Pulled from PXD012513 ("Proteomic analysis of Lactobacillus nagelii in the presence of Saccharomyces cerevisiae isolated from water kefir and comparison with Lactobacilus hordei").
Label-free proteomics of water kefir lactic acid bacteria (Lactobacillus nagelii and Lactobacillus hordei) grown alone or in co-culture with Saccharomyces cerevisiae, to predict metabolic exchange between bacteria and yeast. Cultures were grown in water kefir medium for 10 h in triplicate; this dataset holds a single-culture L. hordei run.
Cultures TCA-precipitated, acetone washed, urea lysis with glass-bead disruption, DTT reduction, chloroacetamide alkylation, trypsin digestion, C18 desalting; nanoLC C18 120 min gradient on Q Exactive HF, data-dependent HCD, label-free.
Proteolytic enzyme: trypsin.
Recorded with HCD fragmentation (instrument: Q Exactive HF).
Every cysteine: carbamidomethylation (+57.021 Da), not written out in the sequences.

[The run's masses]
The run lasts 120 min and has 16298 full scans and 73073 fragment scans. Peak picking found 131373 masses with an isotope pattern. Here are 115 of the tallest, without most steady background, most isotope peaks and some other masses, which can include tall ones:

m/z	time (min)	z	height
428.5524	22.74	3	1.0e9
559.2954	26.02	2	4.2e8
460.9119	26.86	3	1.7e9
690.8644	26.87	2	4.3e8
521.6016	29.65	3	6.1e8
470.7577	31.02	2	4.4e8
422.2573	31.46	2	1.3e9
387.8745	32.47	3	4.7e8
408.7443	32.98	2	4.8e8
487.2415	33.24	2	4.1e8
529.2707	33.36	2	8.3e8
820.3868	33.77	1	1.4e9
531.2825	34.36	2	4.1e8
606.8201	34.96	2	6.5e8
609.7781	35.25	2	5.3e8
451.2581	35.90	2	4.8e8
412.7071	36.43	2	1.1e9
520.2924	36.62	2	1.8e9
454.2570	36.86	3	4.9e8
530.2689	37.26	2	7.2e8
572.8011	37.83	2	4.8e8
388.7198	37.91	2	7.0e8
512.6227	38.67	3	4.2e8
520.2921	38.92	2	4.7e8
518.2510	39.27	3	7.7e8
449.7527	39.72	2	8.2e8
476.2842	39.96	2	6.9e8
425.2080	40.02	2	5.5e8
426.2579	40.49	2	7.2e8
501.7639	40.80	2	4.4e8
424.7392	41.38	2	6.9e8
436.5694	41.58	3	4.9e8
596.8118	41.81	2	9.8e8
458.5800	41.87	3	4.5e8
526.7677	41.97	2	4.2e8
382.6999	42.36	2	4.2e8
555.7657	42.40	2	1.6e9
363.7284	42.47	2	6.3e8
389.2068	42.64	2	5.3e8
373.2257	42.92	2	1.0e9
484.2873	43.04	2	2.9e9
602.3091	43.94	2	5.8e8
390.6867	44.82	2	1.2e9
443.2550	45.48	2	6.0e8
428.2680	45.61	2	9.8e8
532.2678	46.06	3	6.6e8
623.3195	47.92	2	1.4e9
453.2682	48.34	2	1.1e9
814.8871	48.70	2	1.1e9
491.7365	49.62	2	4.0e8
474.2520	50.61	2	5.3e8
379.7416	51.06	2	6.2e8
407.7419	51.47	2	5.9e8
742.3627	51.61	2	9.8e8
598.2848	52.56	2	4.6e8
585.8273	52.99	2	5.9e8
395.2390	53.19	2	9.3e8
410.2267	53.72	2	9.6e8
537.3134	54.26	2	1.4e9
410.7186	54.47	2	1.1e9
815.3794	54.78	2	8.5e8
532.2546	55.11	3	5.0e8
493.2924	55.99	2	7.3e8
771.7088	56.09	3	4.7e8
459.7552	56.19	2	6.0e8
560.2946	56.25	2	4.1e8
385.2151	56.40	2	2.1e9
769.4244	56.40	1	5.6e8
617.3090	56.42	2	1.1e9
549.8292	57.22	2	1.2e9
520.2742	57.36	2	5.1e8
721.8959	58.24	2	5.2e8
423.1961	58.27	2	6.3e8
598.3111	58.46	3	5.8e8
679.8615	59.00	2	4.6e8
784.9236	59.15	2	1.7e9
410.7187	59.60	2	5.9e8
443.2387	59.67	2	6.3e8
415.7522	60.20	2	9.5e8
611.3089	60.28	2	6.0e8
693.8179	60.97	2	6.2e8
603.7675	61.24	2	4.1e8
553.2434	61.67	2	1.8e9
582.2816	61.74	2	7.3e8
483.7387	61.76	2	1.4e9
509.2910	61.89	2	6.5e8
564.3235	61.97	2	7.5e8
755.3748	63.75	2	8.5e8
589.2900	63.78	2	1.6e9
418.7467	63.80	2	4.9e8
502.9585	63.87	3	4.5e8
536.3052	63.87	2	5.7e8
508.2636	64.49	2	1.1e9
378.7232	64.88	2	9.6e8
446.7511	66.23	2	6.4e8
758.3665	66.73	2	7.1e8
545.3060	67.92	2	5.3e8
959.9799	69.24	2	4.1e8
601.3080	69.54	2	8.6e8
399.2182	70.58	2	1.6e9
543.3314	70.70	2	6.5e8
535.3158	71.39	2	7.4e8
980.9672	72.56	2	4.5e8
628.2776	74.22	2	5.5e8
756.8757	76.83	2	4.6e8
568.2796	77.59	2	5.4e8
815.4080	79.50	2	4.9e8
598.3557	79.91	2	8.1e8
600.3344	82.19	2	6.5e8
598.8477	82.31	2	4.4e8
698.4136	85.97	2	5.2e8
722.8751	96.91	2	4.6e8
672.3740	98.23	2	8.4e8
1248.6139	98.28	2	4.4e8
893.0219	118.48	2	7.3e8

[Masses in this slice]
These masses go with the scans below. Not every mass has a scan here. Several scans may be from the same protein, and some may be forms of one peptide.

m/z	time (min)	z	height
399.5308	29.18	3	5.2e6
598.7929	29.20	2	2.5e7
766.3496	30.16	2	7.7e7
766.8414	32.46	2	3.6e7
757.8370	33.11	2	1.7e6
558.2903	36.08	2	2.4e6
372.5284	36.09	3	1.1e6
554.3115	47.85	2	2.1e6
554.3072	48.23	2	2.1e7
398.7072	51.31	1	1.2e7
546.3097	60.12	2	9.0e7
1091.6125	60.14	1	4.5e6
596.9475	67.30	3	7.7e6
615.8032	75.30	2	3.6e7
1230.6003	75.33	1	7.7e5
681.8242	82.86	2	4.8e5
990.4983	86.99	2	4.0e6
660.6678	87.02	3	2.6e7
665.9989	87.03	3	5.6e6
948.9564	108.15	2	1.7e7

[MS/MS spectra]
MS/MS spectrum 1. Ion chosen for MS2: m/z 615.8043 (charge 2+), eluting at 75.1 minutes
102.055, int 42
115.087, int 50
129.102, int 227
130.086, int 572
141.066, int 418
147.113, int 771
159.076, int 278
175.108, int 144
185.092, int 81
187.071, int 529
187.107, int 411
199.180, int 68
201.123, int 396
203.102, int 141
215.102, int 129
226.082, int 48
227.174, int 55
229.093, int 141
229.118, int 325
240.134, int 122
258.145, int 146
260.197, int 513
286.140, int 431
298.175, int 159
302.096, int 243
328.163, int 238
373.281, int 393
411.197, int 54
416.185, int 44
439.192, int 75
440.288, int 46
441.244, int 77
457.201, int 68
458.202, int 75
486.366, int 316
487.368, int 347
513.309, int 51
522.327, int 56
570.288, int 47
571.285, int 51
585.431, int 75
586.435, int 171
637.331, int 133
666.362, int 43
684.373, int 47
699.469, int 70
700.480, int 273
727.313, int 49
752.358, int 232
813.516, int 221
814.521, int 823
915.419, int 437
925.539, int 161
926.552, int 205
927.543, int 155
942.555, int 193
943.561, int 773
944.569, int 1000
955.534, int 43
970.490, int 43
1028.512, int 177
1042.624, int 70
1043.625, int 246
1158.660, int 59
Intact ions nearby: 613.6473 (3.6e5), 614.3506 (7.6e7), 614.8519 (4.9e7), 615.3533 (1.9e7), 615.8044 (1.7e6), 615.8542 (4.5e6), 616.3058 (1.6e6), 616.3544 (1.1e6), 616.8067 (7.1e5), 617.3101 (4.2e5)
Putative peptide: TTIYDFEVSR
Match probability: 0.90
Protein: Glutathione peroxidase (BSQ49_01250, A0A3S6QLZ5, Liquorilactobacillus hordei)
Fragment annotation: 637.331 y5, 752.358 y6 +D, 915.419 y7 +Y, 1028.512 y8 +I, 203.102 b2 +TT, 185.092 b2-18, 298.175 b3-18, 175.108 a2, 102.055 Imm-E
Probably mixed in: ADVENNVLLIK (2+), giving 147.113 y1, 187.071 b2, 260.197 y2, 286.140 b3, 373.281 y3, 486.366 y4, 585.431 y5, 813.516 y7

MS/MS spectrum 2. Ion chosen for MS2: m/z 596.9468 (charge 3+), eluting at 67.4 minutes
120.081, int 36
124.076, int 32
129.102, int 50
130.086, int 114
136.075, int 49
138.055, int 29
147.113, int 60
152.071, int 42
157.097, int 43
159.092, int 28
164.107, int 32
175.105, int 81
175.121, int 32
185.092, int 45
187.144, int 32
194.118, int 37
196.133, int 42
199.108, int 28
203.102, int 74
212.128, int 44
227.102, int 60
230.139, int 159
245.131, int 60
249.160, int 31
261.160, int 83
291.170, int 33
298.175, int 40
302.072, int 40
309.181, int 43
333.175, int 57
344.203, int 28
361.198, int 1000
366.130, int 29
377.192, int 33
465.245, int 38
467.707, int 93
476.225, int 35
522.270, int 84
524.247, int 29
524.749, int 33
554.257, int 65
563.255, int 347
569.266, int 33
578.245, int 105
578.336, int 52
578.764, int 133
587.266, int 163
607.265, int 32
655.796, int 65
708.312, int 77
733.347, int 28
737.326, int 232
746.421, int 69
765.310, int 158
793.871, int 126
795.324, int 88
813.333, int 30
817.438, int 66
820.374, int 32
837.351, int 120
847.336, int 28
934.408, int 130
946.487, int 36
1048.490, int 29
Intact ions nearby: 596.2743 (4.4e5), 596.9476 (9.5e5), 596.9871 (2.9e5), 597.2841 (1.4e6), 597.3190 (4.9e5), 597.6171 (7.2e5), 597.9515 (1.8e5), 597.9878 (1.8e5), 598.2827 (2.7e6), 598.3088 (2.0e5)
Putative peptide: TTIYDFEVSREDGEK
Match probability: 0.99
Protein: Glutathione peroxidase (BSQ49_01250, A0A3S6QLZ5, Liquorilactobacillus hordei)
Fragment annotation: 147.113 y1 +K, 333.175 y3 +GE, 733.347 y6 +RED, 820.374 y7 +S, 1048.490 y9 +EV, 524.749 y9^2, 655.796 y11^2 +DF, 737.326 y12^2 +Y, 793.871 y13^2 +I, 203.102 b2 +TT, 129.102 y1-18, 130.086 y1-17, 185.092 b2-18, 298.175 b3-18, 175.105 a2, 120.081 Imm-F, 136.075 Imm-Y
Probably mixed in: IVHDIPAPEGNLEGSLK (3+), giving 465.245 b4, 746.421 b7, 817.438 y8, 946.487 y9

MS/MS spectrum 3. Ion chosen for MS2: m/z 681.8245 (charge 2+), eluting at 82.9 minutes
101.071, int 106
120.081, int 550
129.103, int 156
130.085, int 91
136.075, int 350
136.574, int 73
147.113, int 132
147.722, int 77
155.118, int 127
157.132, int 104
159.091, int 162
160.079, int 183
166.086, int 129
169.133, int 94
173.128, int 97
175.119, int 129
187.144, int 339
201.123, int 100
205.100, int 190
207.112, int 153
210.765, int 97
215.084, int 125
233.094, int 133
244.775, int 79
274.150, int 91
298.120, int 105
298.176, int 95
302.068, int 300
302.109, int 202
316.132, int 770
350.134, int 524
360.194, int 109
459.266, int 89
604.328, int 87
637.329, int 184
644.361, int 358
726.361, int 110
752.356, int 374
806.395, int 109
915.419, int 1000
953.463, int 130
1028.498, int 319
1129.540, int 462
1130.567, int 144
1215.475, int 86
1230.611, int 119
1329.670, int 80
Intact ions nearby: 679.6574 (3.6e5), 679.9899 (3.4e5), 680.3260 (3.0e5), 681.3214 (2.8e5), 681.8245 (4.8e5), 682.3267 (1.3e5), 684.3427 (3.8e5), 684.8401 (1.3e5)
Putative peptide: MTTIYDFEVSR with an M+1 precursor
Match probability: 0.99
Protein: Glutathione peroxidase (BSQ49_01250, A0A3S6QLZ5, Liquorilactobacillus hordei)
Fragment annotation: 175.119 y1 +R, 637.329 y5, 752.356 y6 +D, 915.419 y7 +Y, 1028.498 y8 +I, 1129.540 y9 +T, 1230.611 y10 +T, 233.094 b2 +MT, 215.084 b2-18, 316.132 b3-18, 205.100 a2, 120.081 Imm-F, 136.075 Imm-Y

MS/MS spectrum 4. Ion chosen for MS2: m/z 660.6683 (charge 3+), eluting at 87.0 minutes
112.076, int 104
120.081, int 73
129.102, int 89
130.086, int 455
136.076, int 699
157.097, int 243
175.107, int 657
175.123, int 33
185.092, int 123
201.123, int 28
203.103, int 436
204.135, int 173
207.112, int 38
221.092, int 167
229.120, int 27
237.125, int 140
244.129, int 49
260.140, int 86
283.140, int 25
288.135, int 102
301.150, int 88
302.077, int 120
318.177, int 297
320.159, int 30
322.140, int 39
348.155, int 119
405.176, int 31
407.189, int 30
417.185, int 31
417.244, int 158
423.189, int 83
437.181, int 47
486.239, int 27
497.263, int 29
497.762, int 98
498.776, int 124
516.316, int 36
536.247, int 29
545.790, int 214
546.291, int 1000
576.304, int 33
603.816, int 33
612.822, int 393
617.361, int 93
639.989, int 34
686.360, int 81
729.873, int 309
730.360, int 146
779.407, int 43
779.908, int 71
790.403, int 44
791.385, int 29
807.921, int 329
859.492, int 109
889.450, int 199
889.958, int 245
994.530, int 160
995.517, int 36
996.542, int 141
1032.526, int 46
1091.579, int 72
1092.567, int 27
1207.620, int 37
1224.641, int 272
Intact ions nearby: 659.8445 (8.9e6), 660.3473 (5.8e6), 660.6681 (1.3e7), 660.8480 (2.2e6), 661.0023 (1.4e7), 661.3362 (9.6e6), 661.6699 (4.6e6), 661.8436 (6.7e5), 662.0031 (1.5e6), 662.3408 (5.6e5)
Putative peptide: TTYGVSFPMHELTVVNGK
Match probability: 0.99
Protein: Glutathione peroxidase (BSQ49_01250, A0A3S6QLZ5, Liquorilactobacillus hordei)
Fragment annotation: 204.135 y2 +GK, 318.177 y3 +N, 417.244 y4 +V, 516.316 y5 +V, 617.361 y6 +T, 859.492 y8 +EL, 996.542 y9 +H, 498.776 y9^2, 1224.641 y11 +PM, 612.822 y11^2, 686.360 y12^2 +F, 729.873 y13^2 +S, 779.407 y14^2 +V, 807.921 y15^2 +G, 889.450 y16^2 +Y, 203.103 b2 +TT, 423.189 b4 +YG, 129.102 y1-18, 130.086 y1-17, 301.150 y3-17, 1207.620 y11-17, 603.816 y11-18^2, 185.092 b2-18, 348.155 b3-18, 405.176 b4-18, 175.107 a2, 157.097 internal-GV, 201.123 internal-TV, 221.092 internal-YG, 244.129 internal-GVS, 320.159 internal-YGV, 322.140 internal-TYG, 407.189 internal-YGVS, 120.081 Imm-F, 136.076 Imm-Y, 779.908 y14^2 13C, 889.958 y16^2 13C

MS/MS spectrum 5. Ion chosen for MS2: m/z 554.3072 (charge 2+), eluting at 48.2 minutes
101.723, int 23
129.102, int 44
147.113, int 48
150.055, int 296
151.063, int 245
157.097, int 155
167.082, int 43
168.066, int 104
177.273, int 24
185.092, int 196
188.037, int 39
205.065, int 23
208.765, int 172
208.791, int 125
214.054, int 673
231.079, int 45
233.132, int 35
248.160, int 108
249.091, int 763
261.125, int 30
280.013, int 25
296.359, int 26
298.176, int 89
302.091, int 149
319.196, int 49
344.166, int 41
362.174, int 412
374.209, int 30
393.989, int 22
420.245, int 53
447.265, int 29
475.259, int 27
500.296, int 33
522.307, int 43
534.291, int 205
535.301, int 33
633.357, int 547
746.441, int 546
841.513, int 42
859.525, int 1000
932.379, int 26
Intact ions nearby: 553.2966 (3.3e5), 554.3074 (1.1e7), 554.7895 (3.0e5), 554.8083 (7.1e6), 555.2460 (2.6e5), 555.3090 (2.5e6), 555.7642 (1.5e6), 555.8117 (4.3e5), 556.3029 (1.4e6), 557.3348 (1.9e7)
Putative peptide: TM[Oxidation]LIVNTATK
Match probability: 0.99
Protein: Glutathione peroxidase (BSQ49_01250, A0A3S6QLZ5, Liquorilactobacillus hordei)
Fragment annotation: 147.113 y1 +K, 248.160 y2 +T, 319.196 y3 +A, 420.245 y4 +T, 534.291 y5 +N, 633.357 y6 +V, 746.441 y7 +I, 859.525 y8 +L, 249.091 b2 +TM[Oxidation], 362.174 b3 +L, 475.259 b4 +I, 129.102 y1-18, 841.513 y8-18, 185.092 b2-64, 231.079 b2-18, 298.176 b3-64, 344.166 b3-18, 447.265 a4, 522.307 precursor-64^2, 233.132 internal-M[Oxidation]L-28, 261.125 internal-M[Oxidation]L, 374.209 internal-M[Oxidation]LI

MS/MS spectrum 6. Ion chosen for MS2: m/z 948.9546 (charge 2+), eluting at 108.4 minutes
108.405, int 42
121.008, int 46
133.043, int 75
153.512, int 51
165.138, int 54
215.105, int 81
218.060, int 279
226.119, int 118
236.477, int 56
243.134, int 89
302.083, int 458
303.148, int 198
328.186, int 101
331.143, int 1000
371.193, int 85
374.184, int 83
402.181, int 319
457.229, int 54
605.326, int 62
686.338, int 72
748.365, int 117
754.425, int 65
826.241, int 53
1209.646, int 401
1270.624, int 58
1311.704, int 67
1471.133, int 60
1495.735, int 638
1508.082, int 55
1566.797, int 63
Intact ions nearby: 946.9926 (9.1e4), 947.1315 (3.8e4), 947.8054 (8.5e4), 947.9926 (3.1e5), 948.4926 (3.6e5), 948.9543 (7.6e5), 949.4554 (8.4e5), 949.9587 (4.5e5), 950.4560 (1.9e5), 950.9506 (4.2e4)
Putative peptide: CGLAPQFAELEELYEK
Match probability: 0.90
Protein: Glutathione peroxidase (BSQ49_01250, A0A3S6QLZ5, Liquorilactobacillus hordei)
Fragment annotation: 1270.624 y10, 1495.735 y12 +PQ, 748.365 y12^2, 218.060 b2 +CG, 331.143 b3 +L, 402.181 b4 +A, 133.043 a1, 303.148 a3, 374.184 a4, 226.119 internal-PQ, 243.134 internal-EL
Probably mixed in: DVLEQTPPELAADIIDR (2+), giving 215.105 b2, 328.186 b3, 457.229 b4, 686.338 b6, 1209.646 y11

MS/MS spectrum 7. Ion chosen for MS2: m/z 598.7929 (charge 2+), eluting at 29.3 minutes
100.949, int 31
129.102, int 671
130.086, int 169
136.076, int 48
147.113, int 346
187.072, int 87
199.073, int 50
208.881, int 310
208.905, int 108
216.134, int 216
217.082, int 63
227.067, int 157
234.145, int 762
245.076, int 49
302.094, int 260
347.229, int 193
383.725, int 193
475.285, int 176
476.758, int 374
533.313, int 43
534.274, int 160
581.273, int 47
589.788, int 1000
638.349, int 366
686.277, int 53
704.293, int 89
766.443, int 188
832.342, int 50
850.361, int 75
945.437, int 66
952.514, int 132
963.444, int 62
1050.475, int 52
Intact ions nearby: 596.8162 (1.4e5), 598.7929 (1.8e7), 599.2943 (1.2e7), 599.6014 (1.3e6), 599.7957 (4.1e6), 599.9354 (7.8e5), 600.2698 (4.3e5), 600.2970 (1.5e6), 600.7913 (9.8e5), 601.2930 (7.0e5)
Putative peptide: EDGEKYQLSK
Match probability: 0.99
Protein: Glutathione peroxidase (BSQ49_01250, A0A3S6QLZ5, Liquorilactobacillus hordei)
Fragment annotation: 147.113 y1 +K, 234.145 y2 +S, 347.229 y3 +L, 475.285 y4 +Q, 638.349 y5 +Y, 766.443 y6 +K, 383.725 y6^2, 952.514 y8 +GE, 476.758 y8^2, 534.274 y9^2 +D, 245.076 b2 +ED, 302.094 b3 +G, 850.361 b7, 963.444 b8 +L, 1050.475 b9 +S, 129.102 y1-18, 130.086 y1-17, 216.134 y2-18, 227.067 b2-18, 704.293 b6-18, 832.342 b7-18, 945.437 b8-18, 217.082 a2, 589.788 precursor-18^2, 187.072 internal-GE, 136.076 Imm-Y

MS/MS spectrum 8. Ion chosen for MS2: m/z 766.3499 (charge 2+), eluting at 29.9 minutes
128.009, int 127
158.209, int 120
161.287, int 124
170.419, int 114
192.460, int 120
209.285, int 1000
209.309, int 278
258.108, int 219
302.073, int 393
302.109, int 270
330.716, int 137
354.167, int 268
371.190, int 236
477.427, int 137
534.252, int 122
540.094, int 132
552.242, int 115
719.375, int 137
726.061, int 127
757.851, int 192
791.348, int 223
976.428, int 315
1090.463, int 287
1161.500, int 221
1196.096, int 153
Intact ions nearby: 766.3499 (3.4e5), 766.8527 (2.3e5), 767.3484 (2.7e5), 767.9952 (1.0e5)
Putative peptide: QELANGQDAAQACR
Match probability: 0.90
Protein: Glutathione peroxidase (BSQ49_01250, A0A3S6QLZ5, Liquorilactobacillus hordei)
Fragment annotation: 534.252 y4, 791.348 y7 +DAA, 976.428 y9 +GQ, 1090.463 y10 +N, 1161.500 y11 +A, 258.108 b2 +QE, 371.190 b3 +L, 354.167 b3-17, 757.851 precursor-17^2

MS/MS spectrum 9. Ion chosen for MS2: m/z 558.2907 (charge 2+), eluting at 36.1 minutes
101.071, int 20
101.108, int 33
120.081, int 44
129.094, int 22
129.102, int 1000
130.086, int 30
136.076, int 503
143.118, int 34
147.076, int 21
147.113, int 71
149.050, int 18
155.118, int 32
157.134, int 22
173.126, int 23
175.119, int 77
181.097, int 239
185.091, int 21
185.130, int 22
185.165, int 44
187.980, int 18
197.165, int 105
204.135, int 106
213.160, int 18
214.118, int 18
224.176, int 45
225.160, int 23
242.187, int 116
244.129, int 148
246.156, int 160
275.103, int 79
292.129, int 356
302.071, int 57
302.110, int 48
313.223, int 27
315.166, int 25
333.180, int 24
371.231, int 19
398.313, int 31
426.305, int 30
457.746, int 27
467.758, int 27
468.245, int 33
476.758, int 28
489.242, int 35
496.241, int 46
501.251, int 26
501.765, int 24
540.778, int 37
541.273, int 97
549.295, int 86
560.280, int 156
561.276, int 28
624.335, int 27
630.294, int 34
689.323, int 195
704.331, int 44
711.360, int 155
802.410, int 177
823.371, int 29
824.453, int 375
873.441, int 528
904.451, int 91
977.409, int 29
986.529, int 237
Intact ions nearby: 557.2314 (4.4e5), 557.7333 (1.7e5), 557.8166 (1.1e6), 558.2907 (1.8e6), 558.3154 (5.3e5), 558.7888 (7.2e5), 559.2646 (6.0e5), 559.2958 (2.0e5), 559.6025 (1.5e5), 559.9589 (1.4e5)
Putative peptide: YQLSKYEGK
Match probability: 0.99
Protein: Glutathione peroxidase (BSQ49_01250, A0A3S6QLZ5, Liquorilactobacillus hordei)
Fragment annotation: 147.113 y1 +K, 204.135 y2 +G, 333.180 y3 +E, 496.241 y4 +Y, 624.335 y5 +K, 824.453 y7 +LS, 476.758 y8^2 +Q, 292.129 b2 +YQ, 129.102 y1-18, 130.086 y1-17, 315.166 y3-18, 467.758 y8-18^2, 468.245 y8-17^2, 275.103 b2-17, 101.071 Imm-Q, 101.108 Imm-K, 136.076 Imm-Y
Probably mixed in: KLALEANEAR (2+), giving 175.119 y1, 242.187 b2, 246.156 y2, 313.223 b3, 426.305 b4, 489.242 y4, 560.280 y5, 689.323 y6, 802.410 y7, 873.441 y8, 986.529 y9

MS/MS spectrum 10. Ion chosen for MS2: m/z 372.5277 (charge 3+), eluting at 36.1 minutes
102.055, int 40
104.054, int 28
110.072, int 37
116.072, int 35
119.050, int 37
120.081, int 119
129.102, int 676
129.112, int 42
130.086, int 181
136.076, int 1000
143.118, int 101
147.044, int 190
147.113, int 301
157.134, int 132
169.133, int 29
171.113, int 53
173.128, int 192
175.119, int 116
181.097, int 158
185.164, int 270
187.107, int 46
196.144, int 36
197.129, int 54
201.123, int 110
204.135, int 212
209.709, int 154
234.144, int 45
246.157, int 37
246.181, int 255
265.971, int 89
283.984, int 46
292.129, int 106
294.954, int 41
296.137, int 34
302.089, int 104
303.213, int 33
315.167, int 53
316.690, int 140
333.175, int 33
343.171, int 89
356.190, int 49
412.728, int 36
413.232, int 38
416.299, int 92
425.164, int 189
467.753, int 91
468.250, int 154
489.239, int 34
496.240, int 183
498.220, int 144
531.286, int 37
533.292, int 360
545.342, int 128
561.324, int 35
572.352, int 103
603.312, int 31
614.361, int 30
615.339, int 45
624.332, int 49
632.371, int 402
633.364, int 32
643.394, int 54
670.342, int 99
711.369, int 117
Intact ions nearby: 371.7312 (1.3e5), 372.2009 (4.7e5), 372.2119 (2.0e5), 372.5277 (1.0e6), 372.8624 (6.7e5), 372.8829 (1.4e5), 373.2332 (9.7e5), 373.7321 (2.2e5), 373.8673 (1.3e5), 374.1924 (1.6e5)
The same neutral mass as scan 9, at another charge and at about the same time. The peaks in common include that scan's b2, y1, y2, y3, y4 and y5.
Putative peptide: YQLSKYEGK
Match probability: 0.99
Protein: Glutathione peroxidase (BSQ49_01250, A0A3S6QLZ5, Liquorilactobacillus hordei)
Fragment annotation: 147.113 y1 +K, 204.135 y2 +G, 333.175 y3 +E, 496.240 y4 +Y, 624.332 y5 +K, 711.369 y6 +S, 356.190 y6^2, 412.728 y7^2 +L, 292.129 b2 +YQ, 129.102 y1-18, 130.086 y1-17, 187.107 y2-17, 315.167 y3-18, 467.753 y8-18^2, 468.250 y8-17^2, 603.312 b5-17, 102.055 Imm-E, 136.076 Imm-Y, 413.232 y7^2 13C

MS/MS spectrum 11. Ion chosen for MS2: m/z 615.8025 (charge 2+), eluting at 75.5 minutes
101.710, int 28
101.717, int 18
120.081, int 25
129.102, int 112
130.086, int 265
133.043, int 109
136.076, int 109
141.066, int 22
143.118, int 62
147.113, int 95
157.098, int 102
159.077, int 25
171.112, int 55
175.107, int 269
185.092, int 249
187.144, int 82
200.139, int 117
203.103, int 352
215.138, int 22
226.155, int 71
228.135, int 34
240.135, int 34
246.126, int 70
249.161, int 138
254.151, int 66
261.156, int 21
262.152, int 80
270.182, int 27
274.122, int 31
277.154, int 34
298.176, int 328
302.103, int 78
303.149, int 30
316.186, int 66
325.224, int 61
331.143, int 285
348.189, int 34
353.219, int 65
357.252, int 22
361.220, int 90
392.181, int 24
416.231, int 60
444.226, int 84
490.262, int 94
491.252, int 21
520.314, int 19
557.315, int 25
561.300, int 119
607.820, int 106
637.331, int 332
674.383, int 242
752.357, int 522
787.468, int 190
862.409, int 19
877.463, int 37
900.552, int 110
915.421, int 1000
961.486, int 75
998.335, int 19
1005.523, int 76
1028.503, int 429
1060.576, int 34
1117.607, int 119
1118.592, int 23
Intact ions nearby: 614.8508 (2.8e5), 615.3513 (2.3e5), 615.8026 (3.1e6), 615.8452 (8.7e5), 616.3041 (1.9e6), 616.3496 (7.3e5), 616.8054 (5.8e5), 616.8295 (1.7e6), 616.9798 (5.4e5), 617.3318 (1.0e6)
Same precursor as scan 1 and at about the same time. Shared peaks include that scan's b2, y5, y6, y7 and y8.
Putative peptide: TTIYDFEVSR
Match probability: 0.99
Protein: Glutathione peroxidase (BSQ49_01250, A0A3S6QLZ5, Liquorilactobacillus hordei)
Fragment annotation: 262.152 y2 +SR, 361.220 y3 +V, 490.262 y4 +E, 637.331 y5 +F, 752.357 y6 +D, 915.421 y7 +Y, 1028.503 y8 +I, 203.103 b2 +TT, 316.186 b3 +I, 185.092 b2-18, 298.176 b3-18, 175.107 a2, 187.144 internal-TI-28, 215.138 internal-TI, 249.161 internal-IY-28, 277.154 internal-IY, 392.181 internal-IYD, 120.081 Imm-F, 136.076 Imm-Y

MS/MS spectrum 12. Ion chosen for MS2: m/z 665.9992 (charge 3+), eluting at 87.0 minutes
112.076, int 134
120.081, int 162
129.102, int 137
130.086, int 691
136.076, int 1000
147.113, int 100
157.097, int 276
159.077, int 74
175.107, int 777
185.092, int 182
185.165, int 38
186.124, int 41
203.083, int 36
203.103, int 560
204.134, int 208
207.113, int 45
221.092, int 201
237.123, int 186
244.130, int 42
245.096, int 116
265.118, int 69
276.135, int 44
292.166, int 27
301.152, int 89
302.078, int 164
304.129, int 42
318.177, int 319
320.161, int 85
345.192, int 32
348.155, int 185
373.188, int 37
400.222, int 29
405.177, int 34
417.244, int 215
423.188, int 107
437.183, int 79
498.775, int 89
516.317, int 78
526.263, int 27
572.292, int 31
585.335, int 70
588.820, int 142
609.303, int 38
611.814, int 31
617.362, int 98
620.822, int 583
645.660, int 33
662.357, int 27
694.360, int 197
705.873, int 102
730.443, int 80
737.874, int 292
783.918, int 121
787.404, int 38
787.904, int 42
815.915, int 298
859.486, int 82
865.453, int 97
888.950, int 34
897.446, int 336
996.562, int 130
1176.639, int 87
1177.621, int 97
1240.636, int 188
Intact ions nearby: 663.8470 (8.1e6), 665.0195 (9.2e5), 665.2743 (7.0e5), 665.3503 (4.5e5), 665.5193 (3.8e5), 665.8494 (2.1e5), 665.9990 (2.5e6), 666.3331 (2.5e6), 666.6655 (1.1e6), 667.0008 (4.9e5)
Compared with scan 4, the neutral mass is about 15.99 Da heavier. The peaks in common include that scan's y2, y3, y4, y5, y6, y8, y9 and y9^2. Moved by the same mass, divided by the ion's charge: scan 4's y11 to 1240.636, y11^2 to 620.822, y12^2 to 694.360, y13^2 to 737.874, y14^2 to 787.404.
Putative peptide: TTYGVSFPM[Oxidation]HELTVVNGK
Match probability: 0.99
Protein: Glutathione peroxidase (BSQ49_01250, A0A3S6QLZ5, Liquorilactobacillus hordei)
Fragment annotation: 147.113 y1 +K, 204.134 y2 +G, 318.177 y3 +N, 417.244 y4 +V, 516.317 y5 +V, 617.362 y6 +T, 730.443 y7 +L, 859.486 y8 +E, 996.562 y9 +H, 498.775 y9^2, 572.292 y10^2 +M[Oxidation], 1240.636 y11 +P, 620.822 y11^2, 694.360 y12^2 +F, 737.874 y13^2 +S, 787.404 y14^2 +V, 815.915 y15^2 +G, 897.446 y16^2 +Y, 203.103 b2 +TT, 423.188 b4 +YG, 129.102 y1-18, 130.086 y1-17, 186.124 y2-18, 301.152 y3-17, 400.222 y4-17, 1176.639 y11-64, 588.820 y11-64^2, 611.814 y11-18^2, 662.357 y12-64^2, 705.873 y13-64^2, 783.918 y15-64^2, 865.453 y16-64^2, 888.950 y16-17^2, 185.092 b2-18, 348.155 b3-18, 405.177 b4-18, 175.107 a2, 157.097 internal-GV, 221.092 internal-YG, 237.123 internal-TY-28, 244.130 internal-GVS, 245.096 internal-PM[Oxidation], 265.118 internal-TY, 320.161 internal-YGV, 120.081 Imm-F, 136.076 Imm-Y, 787.904 y14^2 13C

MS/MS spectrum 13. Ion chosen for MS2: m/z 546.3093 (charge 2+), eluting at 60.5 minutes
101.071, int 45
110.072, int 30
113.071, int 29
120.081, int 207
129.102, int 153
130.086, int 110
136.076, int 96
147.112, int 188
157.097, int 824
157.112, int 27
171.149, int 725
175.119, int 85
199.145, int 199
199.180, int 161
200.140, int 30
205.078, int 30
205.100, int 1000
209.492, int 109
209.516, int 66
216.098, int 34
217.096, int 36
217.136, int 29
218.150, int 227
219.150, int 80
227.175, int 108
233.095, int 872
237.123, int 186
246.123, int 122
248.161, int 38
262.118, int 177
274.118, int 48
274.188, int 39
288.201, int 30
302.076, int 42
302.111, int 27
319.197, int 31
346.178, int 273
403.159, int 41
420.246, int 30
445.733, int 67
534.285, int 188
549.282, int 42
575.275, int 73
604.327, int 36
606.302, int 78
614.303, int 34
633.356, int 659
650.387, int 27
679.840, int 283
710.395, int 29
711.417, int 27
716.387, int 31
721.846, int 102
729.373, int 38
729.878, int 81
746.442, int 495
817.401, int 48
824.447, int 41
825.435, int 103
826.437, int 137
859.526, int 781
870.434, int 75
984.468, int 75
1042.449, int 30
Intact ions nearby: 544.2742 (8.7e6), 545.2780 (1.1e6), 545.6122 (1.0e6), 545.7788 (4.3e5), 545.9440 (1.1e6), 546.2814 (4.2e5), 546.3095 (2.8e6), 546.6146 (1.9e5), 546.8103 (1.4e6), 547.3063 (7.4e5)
Against scan 5, this peptide measures about 16.00 Da lighter. The peaks in common include scan 5's y1, y2, y3, y4, y5, y6, y7 and y8. Moved by the same mass: scan 5's b2 to 233.095, b3 to 346.178.
Putative peptide: TMLIVNTATK
Match probability: 0.99
Protein: Glutathione peroxidase (BSQ49_01250, A0A3S6QLZ5, Liquorilactobacillus hordei)
Fragment annotation: 147.112 y1 +K, 248.161 y2 +T, 319.197 y3 +A, 420.246 y4 +T, 534.285 y5 +N, 633.356 y6 +V, 746.442 y7 +I, 859.526 y8 +L, 233.095 b2 +TM, 346.178 b3 +L, 129.102 y1-18, 130.086 y1-17, 205.100 a2, 199.180 internal-LI-28, 216.098 internal-NT, 227.175 internal-LI

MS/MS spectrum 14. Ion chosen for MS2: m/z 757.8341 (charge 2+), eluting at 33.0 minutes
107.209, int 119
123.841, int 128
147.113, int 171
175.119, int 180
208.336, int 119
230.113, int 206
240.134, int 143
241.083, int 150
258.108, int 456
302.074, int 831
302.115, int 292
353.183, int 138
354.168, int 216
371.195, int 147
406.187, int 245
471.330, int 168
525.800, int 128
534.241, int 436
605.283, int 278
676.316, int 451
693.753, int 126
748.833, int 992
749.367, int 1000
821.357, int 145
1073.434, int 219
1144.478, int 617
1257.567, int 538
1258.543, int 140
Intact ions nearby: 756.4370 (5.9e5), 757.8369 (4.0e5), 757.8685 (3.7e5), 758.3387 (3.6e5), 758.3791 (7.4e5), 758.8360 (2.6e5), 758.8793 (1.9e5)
Relative to scan 8, this peptide measures about 17.03 Da lighter. Recurring here: scan 8's y4. Moved by the same mass: that scan's b2 to 241.083, b3 to 354.168.
Putative peptide: [Gln->pyro-Glu]-QELANGQDAAQACR
Match probability: 0.99
Protein: Glutathione peroxidase (BSQ49_01250, A0A3S6QLZ5, Liquorilactobacillus hordei)
Fragment annotation: 175.119 y1 +R, 406.187 y3 +AC, 534.241 y4 +Q, 605.283 y5 +A, 676.316 y6 +A, 241.083 b2 +[Gln->pyro-Glu]-QE, 354.168 b3 +L, 1073.434 y10-17, 1144.478 y11-17, 1257.567 y12-17, 821.357 b8-18, 748.833 precursor-18^2, 258.108 internal-DAA

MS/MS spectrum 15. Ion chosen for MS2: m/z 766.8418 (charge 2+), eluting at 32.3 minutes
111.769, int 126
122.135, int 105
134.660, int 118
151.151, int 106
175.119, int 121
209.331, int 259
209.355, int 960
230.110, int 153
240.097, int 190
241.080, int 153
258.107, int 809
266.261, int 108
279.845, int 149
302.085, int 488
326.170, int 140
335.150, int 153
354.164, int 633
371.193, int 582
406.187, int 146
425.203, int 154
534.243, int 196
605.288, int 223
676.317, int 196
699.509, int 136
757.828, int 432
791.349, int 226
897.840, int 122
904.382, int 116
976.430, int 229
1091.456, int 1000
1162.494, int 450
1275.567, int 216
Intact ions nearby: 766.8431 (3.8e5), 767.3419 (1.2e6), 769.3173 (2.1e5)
Against scan 8, this peptide measures about 0.98 Da heavier. Recurring here: scan 8's b2, b3, y4, y7 and y9. Shifted by that mass: that scan's y10 to 1091.456, y11 to 1162.494.
Putative peptide: QELAN[Deamidated]GQDAAQACR
Match probability: 0.99
Protein: Glutathione peroxidase (BSQ49_01250, A0A3S6QLZ5, Liquorilactobacillus hordei)
Fragment annotation: 175.119 y1 +R, 335.150 y2 +C, 406.187 y3 +A, 534.243 y4 +Q, 605.288 y5 +A, 676.317 y6 +A, 791.349 y7 +D, 976.430 y9 +GQ, 1091.456 y10 +N[Deamidated], 1162.494 y11 +A, 1275.567 y12 +L, 258.107 b2 +QE, 371.193 b3 +L, 240.097 b2-18, 241.080 b2-17, 354.164 b3-17, 425.203 b4-17, 230.110 a2, 757.828 precursor-18^2

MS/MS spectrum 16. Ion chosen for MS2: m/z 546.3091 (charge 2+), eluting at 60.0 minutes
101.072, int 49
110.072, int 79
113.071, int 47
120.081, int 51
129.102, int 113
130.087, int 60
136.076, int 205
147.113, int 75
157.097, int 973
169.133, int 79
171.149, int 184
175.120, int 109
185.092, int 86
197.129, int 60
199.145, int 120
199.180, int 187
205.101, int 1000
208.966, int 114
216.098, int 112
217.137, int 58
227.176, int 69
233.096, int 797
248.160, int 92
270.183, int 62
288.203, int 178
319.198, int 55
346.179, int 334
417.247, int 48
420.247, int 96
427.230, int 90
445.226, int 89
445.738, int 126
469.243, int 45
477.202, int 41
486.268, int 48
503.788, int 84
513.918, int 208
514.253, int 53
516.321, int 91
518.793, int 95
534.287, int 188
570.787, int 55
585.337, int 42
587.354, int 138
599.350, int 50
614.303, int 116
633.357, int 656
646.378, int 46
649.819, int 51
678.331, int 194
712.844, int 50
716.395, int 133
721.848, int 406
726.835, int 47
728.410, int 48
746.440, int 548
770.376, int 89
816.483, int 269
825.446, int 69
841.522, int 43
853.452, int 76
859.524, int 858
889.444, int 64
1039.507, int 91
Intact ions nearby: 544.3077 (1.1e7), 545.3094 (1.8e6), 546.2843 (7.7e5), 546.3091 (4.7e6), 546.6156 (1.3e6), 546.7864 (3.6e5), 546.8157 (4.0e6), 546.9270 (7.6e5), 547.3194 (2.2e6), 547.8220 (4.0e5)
Same precursor as scan 13. Recurring here: that scan's y1, y2, y3, y4, y5, y6, y7 and y8.
Putative peptide: TMLIVNTATK
Match probability: 0.99
Protein: Glutathione peroxidase (BSQ49_01250, A0A3S6QLZ5, Liquorilactobacillus hordei)
Fragment annotation: 147.113 y1 +K, 248.160 y2 +T, 319.198 y3 +A, 420.247 y4 +T, 534.287 y5 +N, 633.357 y6 +V, 746.440 y7 +I, 859.524 y8 +L, 233.096 b2 +TM, 346.179 b3 +L, 129.102 y1-18, 130.087 y1-17, 841.522 y8-18, 205.101 a2, 199.180 internal-LI-28, 216.098 internal-NT, 227.176 internal-LI

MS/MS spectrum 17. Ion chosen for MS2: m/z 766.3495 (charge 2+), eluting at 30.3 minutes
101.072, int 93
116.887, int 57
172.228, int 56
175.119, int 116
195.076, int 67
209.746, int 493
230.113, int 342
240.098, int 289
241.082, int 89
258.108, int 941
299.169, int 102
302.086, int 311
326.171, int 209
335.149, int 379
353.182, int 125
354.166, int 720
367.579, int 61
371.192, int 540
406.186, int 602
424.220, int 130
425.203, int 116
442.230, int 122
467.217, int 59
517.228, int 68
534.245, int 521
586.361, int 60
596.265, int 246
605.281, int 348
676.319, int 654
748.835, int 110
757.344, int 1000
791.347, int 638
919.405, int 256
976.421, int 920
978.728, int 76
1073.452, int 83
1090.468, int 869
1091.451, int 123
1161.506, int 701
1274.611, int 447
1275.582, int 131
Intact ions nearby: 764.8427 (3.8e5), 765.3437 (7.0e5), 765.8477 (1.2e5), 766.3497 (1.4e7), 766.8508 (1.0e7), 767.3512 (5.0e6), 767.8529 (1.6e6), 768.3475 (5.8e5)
The same precursor as scan 8 and at about the same time. The peaks in common include that scan's b2, b3, y4, y7, y9, y10 and y11.
Putative peptide: QELANGQDAAQACR
Match probability: 0.99
Protein: Glutathione peroxidase (BSQ49_01250, A0A3S6QLZ5, Liquorilactobacillus hordei)
Fragment annotation: 175.119 y1 +R, 335.149 y2 +C, 406.186 y3 +A, 534.245 y4 +Q, 605.281 y5 +A, 676.319 y6 +A, 791.347 y7 +D, 919.405 y8 +Q, 976.421 y9 +G, 1090.468 y10 +N, 1161.506 y11 +A, 258.108 b2 +QE, 371.192 b3 +L, 442.230 b4 +A, 1073.452 y10-17, 240.098 b2-18, 241.082 b2-17, 353.182 b3-18, 354.166 b3-17, 424.220 b4-18, 425.203 b4-17, 596.265 b6-17, 101.072 a1, 230.113 a2, 757.344 precursor-18^2, 299.169 internal-LAN

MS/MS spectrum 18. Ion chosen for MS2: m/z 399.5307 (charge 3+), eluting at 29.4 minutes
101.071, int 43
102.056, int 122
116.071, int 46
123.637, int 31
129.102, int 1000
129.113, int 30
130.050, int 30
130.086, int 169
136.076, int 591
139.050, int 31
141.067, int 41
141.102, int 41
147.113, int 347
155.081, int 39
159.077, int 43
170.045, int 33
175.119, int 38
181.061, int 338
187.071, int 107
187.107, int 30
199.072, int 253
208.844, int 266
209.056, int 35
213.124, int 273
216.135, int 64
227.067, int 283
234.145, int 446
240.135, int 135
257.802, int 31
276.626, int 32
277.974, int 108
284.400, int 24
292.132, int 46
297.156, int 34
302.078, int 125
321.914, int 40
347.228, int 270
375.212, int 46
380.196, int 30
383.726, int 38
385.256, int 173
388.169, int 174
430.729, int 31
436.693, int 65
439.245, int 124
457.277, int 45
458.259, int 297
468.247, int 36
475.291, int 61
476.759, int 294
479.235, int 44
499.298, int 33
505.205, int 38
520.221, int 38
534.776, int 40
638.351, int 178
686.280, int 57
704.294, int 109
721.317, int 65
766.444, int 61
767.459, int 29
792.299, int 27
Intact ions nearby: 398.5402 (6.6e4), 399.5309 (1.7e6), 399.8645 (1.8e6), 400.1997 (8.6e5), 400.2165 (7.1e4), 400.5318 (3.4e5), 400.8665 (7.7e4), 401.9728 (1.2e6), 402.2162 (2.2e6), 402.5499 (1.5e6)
Same neutral mass as scan 7, in a different charge state and at about the same time. The peaks in common include that scan's y1, y2, y3, y4, y5, y6, y6^2 and y8^2.
Putative peptide: EDGEKYQLSK
Match probability: 0.99
Protein: Glutathione peroxidase (BSQ49_01250, A0A3S6QLZ5, Liquorilactobacillus hordei)
Fragment annotation: 147.113 y1 +K, 234.145 y2 +S, 347.228 y3 +L, 475.291 y4 +Q, 638.351 y5 +Y, 766.444 y6 +K, 383.726 y6^2, 476.759 y8^2 +GE, 129.102 y1-18, 130.086 y1-17, 216.135 y2-18, 457.277 y4-18, 458.259 y4-17, 375.212 y6-17^2, 439.245 y7-18^2, 468.247 y8-17^2, 227.067 b2-18, 704.294 b6-18, 102.056 a1, 159.077 internal-GE-28, 187.071 internal-GE, 292.132 internal-YQ, 101.071 Imm-Q, 136.076 Imm-Y

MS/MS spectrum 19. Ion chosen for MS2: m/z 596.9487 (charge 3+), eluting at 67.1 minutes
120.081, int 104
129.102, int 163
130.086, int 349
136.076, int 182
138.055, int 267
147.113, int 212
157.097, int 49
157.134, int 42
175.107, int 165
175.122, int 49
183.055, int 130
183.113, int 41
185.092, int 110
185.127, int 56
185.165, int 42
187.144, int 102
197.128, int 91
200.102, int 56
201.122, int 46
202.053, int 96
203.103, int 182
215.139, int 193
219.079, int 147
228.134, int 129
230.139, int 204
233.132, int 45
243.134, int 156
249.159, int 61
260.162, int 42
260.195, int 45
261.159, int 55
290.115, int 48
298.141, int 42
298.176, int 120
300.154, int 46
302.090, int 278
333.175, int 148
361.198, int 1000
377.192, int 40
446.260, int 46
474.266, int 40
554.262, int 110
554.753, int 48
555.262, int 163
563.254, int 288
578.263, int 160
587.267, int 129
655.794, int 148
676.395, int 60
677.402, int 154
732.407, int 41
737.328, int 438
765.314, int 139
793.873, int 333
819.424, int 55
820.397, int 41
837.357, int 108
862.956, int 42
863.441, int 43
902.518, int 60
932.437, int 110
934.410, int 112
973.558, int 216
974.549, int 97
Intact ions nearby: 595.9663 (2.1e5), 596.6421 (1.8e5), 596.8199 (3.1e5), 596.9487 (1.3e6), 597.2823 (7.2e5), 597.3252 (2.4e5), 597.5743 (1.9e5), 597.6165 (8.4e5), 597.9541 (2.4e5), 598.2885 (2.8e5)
The same precursor as scan 2 and at about the same time. Shared peaks include scan 2's b2, y1, y3, y11^2, y12^2 and y13^2.
Putative peptide: TTIYDFEVSREDGEK
Match probability: 0.90
Protein: Glutathione peroxidase (BSQ49_01250, A0A3S6QLZ5, Liquorilactobacillus hordei)
Fragment annotation: 147.113 y1 +K, 333.175 y3 +GE, 655.794 y11^2, 737.328 y12^2 +Y, 793.873 y13^2 +I, 203.103 b2 +TT, 129.102 y1-18, 130.086 y1-17, 185.092 b2-18, 298.176 b3-18, 175.107 a2, 120.081 Imm-F, 136.076 Imm-Y

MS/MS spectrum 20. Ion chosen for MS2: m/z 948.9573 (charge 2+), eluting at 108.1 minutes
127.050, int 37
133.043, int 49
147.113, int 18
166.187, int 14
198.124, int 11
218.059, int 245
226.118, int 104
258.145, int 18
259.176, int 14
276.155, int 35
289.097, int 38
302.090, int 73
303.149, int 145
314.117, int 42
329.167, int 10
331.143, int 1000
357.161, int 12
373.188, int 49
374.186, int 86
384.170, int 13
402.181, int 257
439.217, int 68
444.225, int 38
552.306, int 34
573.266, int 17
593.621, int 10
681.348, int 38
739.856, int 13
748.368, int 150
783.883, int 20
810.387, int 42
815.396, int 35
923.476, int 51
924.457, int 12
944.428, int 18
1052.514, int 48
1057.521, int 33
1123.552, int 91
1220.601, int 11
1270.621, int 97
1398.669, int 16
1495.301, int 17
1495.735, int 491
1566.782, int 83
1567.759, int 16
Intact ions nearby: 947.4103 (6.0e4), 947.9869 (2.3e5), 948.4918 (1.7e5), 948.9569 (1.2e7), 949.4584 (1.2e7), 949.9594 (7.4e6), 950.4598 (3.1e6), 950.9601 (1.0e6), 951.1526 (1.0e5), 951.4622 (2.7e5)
Same precursor as scan 6 and at about the same time. The peaks in common include that scan's b2, b3, b4, y10, y12 and y12^2.
Putative peptide: CGLAPQFAELEELYEK
Match probability: 0.99
Protein: Glutathione peroxidase (BSQ49_01250, A0A3S6QLZ5, Liquorilactobacillus hordei)
Fragment annotation: 147.113 y1 +K, 276.155 y2 +E, 439.217 y3 +Y, 552.306 y4 +L, 681.348 y5 +E, 810.387 y6 +E, 923.476 y7 +L, 1052.514 y8 +E, 1123.552 y9 +A, 1270.621 y10 +F, 1398.669 y11 +Q, 1495.735 y12 +P, 748.368 y12^2, 1566.782 y13 +A, 783.883 y13^2, 218.059 b2 +CG, 331.143 b3 +L, 402.181 b4 +A, 258.145 y2-18, 739.856 y12-17^2, 384.170 b4-18, 133.043 a1, 303.149 a3, 374.186 a4, 198.124 internal-PQ-28, 226.118 internal-PQ, 373.188 internal-PQF, 444.225 internal-APQF, 573.266 internal-PQFAE

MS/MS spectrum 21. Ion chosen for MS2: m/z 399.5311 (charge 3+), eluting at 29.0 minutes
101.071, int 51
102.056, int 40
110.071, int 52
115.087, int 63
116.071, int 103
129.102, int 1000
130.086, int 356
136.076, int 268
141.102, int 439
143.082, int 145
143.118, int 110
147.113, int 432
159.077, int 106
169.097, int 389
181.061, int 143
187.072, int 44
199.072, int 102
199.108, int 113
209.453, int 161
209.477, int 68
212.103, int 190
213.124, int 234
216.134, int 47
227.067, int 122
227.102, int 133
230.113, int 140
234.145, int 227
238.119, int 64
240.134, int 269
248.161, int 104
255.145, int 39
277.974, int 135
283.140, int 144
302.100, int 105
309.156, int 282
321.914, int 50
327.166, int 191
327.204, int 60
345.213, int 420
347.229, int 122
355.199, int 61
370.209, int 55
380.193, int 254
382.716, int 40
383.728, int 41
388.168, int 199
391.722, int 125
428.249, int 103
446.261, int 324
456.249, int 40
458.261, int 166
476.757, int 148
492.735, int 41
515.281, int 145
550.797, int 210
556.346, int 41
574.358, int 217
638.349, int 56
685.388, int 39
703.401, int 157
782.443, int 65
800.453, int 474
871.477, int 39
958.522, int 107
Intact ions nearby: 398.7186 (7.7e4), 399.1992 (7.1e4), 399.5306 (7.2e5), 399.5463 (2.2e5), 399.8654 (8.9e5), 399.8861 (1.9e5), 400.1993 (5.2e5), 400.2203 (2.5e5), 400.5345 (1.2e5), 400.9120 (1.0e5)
Same neutral mass as scan 7, at another charge and at about the same time. Recurring here: scan 7's b3, y1, y2, y3, y5, y6^2 and y8^2.
Putative peptide: EDGEKYQLSK
Match probability: 0.99
Protein: Glutathione peroxidase (BSQ49_01250, A0A3S6QLZ5, Liquorilactobacillus hordei)
Fragment annotation: 147.113 y1 +K, 234.145 y2 +S, 347.229 y3 +L, 638.349 y5 +YQ, 383.728 y6^2 +K, 476.757 y8^2 +GE, 302.100 b3 +EDG, 129.102 y1-18, 130.086 y1-17, 216.134 y2-18, 458.261 y4-17, 227.067 b2-18, 102.056 a1, 101.071 Imm-Q, 136.076 Imm-Y

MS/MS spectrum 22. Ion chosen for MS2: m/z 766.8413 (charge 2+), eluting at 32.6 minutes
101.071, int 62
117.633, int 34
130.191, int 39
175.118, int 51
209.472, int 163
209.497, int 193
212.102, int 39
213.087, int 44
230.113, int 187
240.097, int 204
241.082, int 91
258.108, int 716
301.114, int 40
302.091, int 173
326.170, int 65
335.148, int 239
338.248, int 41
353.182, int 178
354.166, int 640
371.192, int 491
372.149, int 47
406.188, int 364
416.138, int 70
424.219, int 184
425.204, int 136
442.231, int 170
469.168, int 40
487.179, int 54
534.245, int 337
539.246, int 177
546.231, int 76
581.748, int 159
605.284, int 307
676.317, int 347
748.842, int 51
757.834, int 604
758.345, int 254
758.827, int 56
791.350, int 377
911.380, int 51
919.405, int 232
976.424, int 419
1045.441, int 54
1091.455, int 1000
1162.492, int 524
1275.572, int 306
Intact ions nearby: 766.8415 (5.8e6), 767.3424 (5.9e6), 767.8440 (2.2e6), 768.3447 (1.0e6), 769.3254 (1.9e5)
Same precursor as scan 15 and at about the same time. The peaks in common include that scan's y4, y5, y6, y7, y9, y10, y11 and y12.
Putative peptide: QELAN[Deamidated]GQDAAQACR
Match probability: 0.99
Protein: Glutathione peroxidase (BSQ49_01250, A0A3S6QLZ5, Liquorilactobacillus hordei)
Fragment annotation: 175.118 y1 +R, 335.148 y2 +C, 406.188 y3 +A, 534.245 y4 +Q, 605.284 y5 +A, 676.317 y6 +A, 791.350 y7 +D, 919.405 y8 +Q, 976.424 y9 +G, 1091.455 y10 +N[Deamidated], 546.231 y10^2, 1162.492 y11 +A, 581.748 y11^2, 1275.572 y12 +L, 258.108 b2 +QE, 371.192 b3 +L, 442.231 b4 +A, 240.097 b2-18, 241.082 b2-17, 353.182 b3-18, 354.166 b3-17, 424.219 b4-18, 425.204 b4-17, 539.246 b5-18, 911.380 b9-17, 101.071 a1, 230.113 a2, 757.834 precursor-18^2, 301.114 internal-N[Deamidated]GQ, 372.149 internal-AN[Deamidated]GQ, 416.138 internal-N[Deamidated]GQD

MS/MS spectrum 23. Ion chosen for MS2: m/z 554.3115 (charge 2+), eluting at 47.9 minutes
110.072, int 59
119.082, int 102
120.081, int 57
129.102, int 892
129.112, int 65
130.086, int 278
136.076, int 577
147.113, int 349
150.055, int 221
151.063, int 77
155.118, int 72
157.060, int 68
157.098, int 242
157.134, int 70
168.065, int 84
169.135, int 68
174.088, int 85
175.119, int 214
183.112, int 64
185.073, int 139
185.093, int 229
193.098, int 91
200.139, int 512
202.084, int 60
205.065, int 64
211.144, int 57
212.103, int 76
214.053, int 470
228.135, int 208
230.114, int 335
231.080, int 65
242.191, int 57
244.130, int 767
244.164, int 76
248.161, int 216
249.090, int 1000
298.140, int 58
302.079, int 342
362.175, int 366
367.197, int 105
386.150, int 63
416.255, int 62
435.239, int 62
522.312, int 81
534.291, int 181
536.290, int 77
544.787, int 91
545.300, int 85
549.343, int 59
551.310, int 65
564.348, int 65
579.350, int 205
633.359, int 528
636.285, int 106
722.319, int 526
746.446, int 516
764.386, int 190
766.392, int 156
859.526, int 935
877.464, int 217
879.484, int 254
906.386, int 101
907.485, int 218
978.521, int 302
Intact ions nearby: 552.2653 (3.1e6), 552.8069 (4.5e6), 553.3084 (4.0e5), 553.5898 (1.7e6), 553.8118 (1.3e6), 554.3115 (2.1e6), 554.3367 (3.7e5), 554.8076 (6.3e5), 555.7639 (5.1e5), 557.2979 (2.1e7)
The same precursor as scan 5 and at about the same time. Shared peaks include scan 5's b2, b3, y1, y2, y5, y6, y7 and y8.
Putative peptide: TM[Oxidation]LIVNTATK
Match probability: 0.90
Protein: Glutathione peroxidase (BSQ49_01250, A0A3S6QLZ5, Liquorilactobacillus hordei)
Fragment annotation: 147.113 y1 +K, 248.161 y2 +T, 534.291 y5 +NTA, 633.359 y6 +V, 746.446 y7 +I, 859.526 y8 +L, 249.090 b2 +TM[Oxidation], 362.175 b3 +L, 129.102 y1-18, 130.086 y1-17, 185.093 b2-64, 231.080 b2-18, 522.312 precursor-64^2, 545.300 precursor-18^2

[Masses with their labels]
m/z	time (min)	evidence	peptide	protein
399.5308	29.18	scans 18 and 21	EDGEKYQLSK	Glutathione peroxidase (A0A3S6QLZ5)
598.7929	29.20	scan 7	EDGEKYQLSK	Glutathione peroxidase (A0A3S6QLZ5)
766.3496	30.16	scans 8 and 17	QELANGQDAAQACR	Glutathione peroxidase (A0A3S6QLZ5)
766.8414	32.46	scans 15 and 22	QELAN[Deamidated]GQDAAQACR	Glutathione peroxidase (A0A3S6QLZ5)
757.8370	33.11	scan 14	[Gln->pyro-Glu]-QELANGQDAAQACR	Glutathione peroxidase (A0A3S6QLZ5)
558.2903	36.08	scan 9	YQLSKYEGK	Glutathione peroxidase (A0A3S6QLZ5)
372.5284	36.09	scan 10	YQLSKYEGK	Glutathione peroxidase (A0A3S6QLZ5)
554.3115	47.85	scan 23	TM[Oxidation]LIVNTATK	Glutathione peroxidase (A0A3S6QLZ5)
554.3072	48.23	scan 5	TM[Oxidation]LIVNTATK	Glutathione peroxidase (A0A3S6QLZ5)
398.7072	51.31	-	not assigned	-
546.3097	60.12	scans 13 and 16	TMLIVNTATK	Glutathione peroxidase (A0A3S6QLZ5)
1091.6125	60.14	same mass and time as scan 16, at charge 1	TMLIVNTATK	Glutathione peroxidase (A0A3S6QLZ5)
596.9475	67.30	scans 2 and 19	TTIYDFEVSREDGEK	Glutathione peroxidase (A0A3S6QLZ5)
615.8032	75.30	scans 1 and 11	TTIYDFEVSR	Glutathione peroxidase (A0A3S6QLZ5)
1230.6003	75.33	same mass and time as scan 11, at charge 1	TTIYDFEVSR	Glutathione peroxidase (A0A3S6QLZ5)
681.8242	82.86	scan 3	MTTIYDFEVSR with an M+1 precursor	Glutathione peroxidase (A0A3S6QLZ5)
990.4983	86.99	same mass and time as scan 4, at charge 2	TTYGVSFPMHELTVVNGK	Glutathione peroxidase (A0A3S6QLZ5)
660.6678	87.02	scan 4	TTYGVSFPMHELTVVNGK	Glutathione peroxidase (A0A3S6QLZ5)
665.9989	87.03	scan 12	TTYGVSFPM[Oxidation]HELTVVNGK	Glutathione peroxidase (A0A3S6QLZ5)
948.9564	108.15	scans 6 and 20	CGLAPQFAELEELYEK	Glutathione peroxidase (A0A3S6QLZ5)

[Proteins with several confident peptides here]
- Scans 1, 2, 3, 4, 5, 6, 7, 8, 9, 10, 11, 12, 13, 14, 15, 16, 17, 18, 19, 20, 21, 22 and 23: 9 peptides of Glutathione peroxidase (BSQ49_01250, A0A3S6QLZ5, Liquorilactobacillus hordei). These scans cover residues 1-51 and 69-100 of its 161 residues.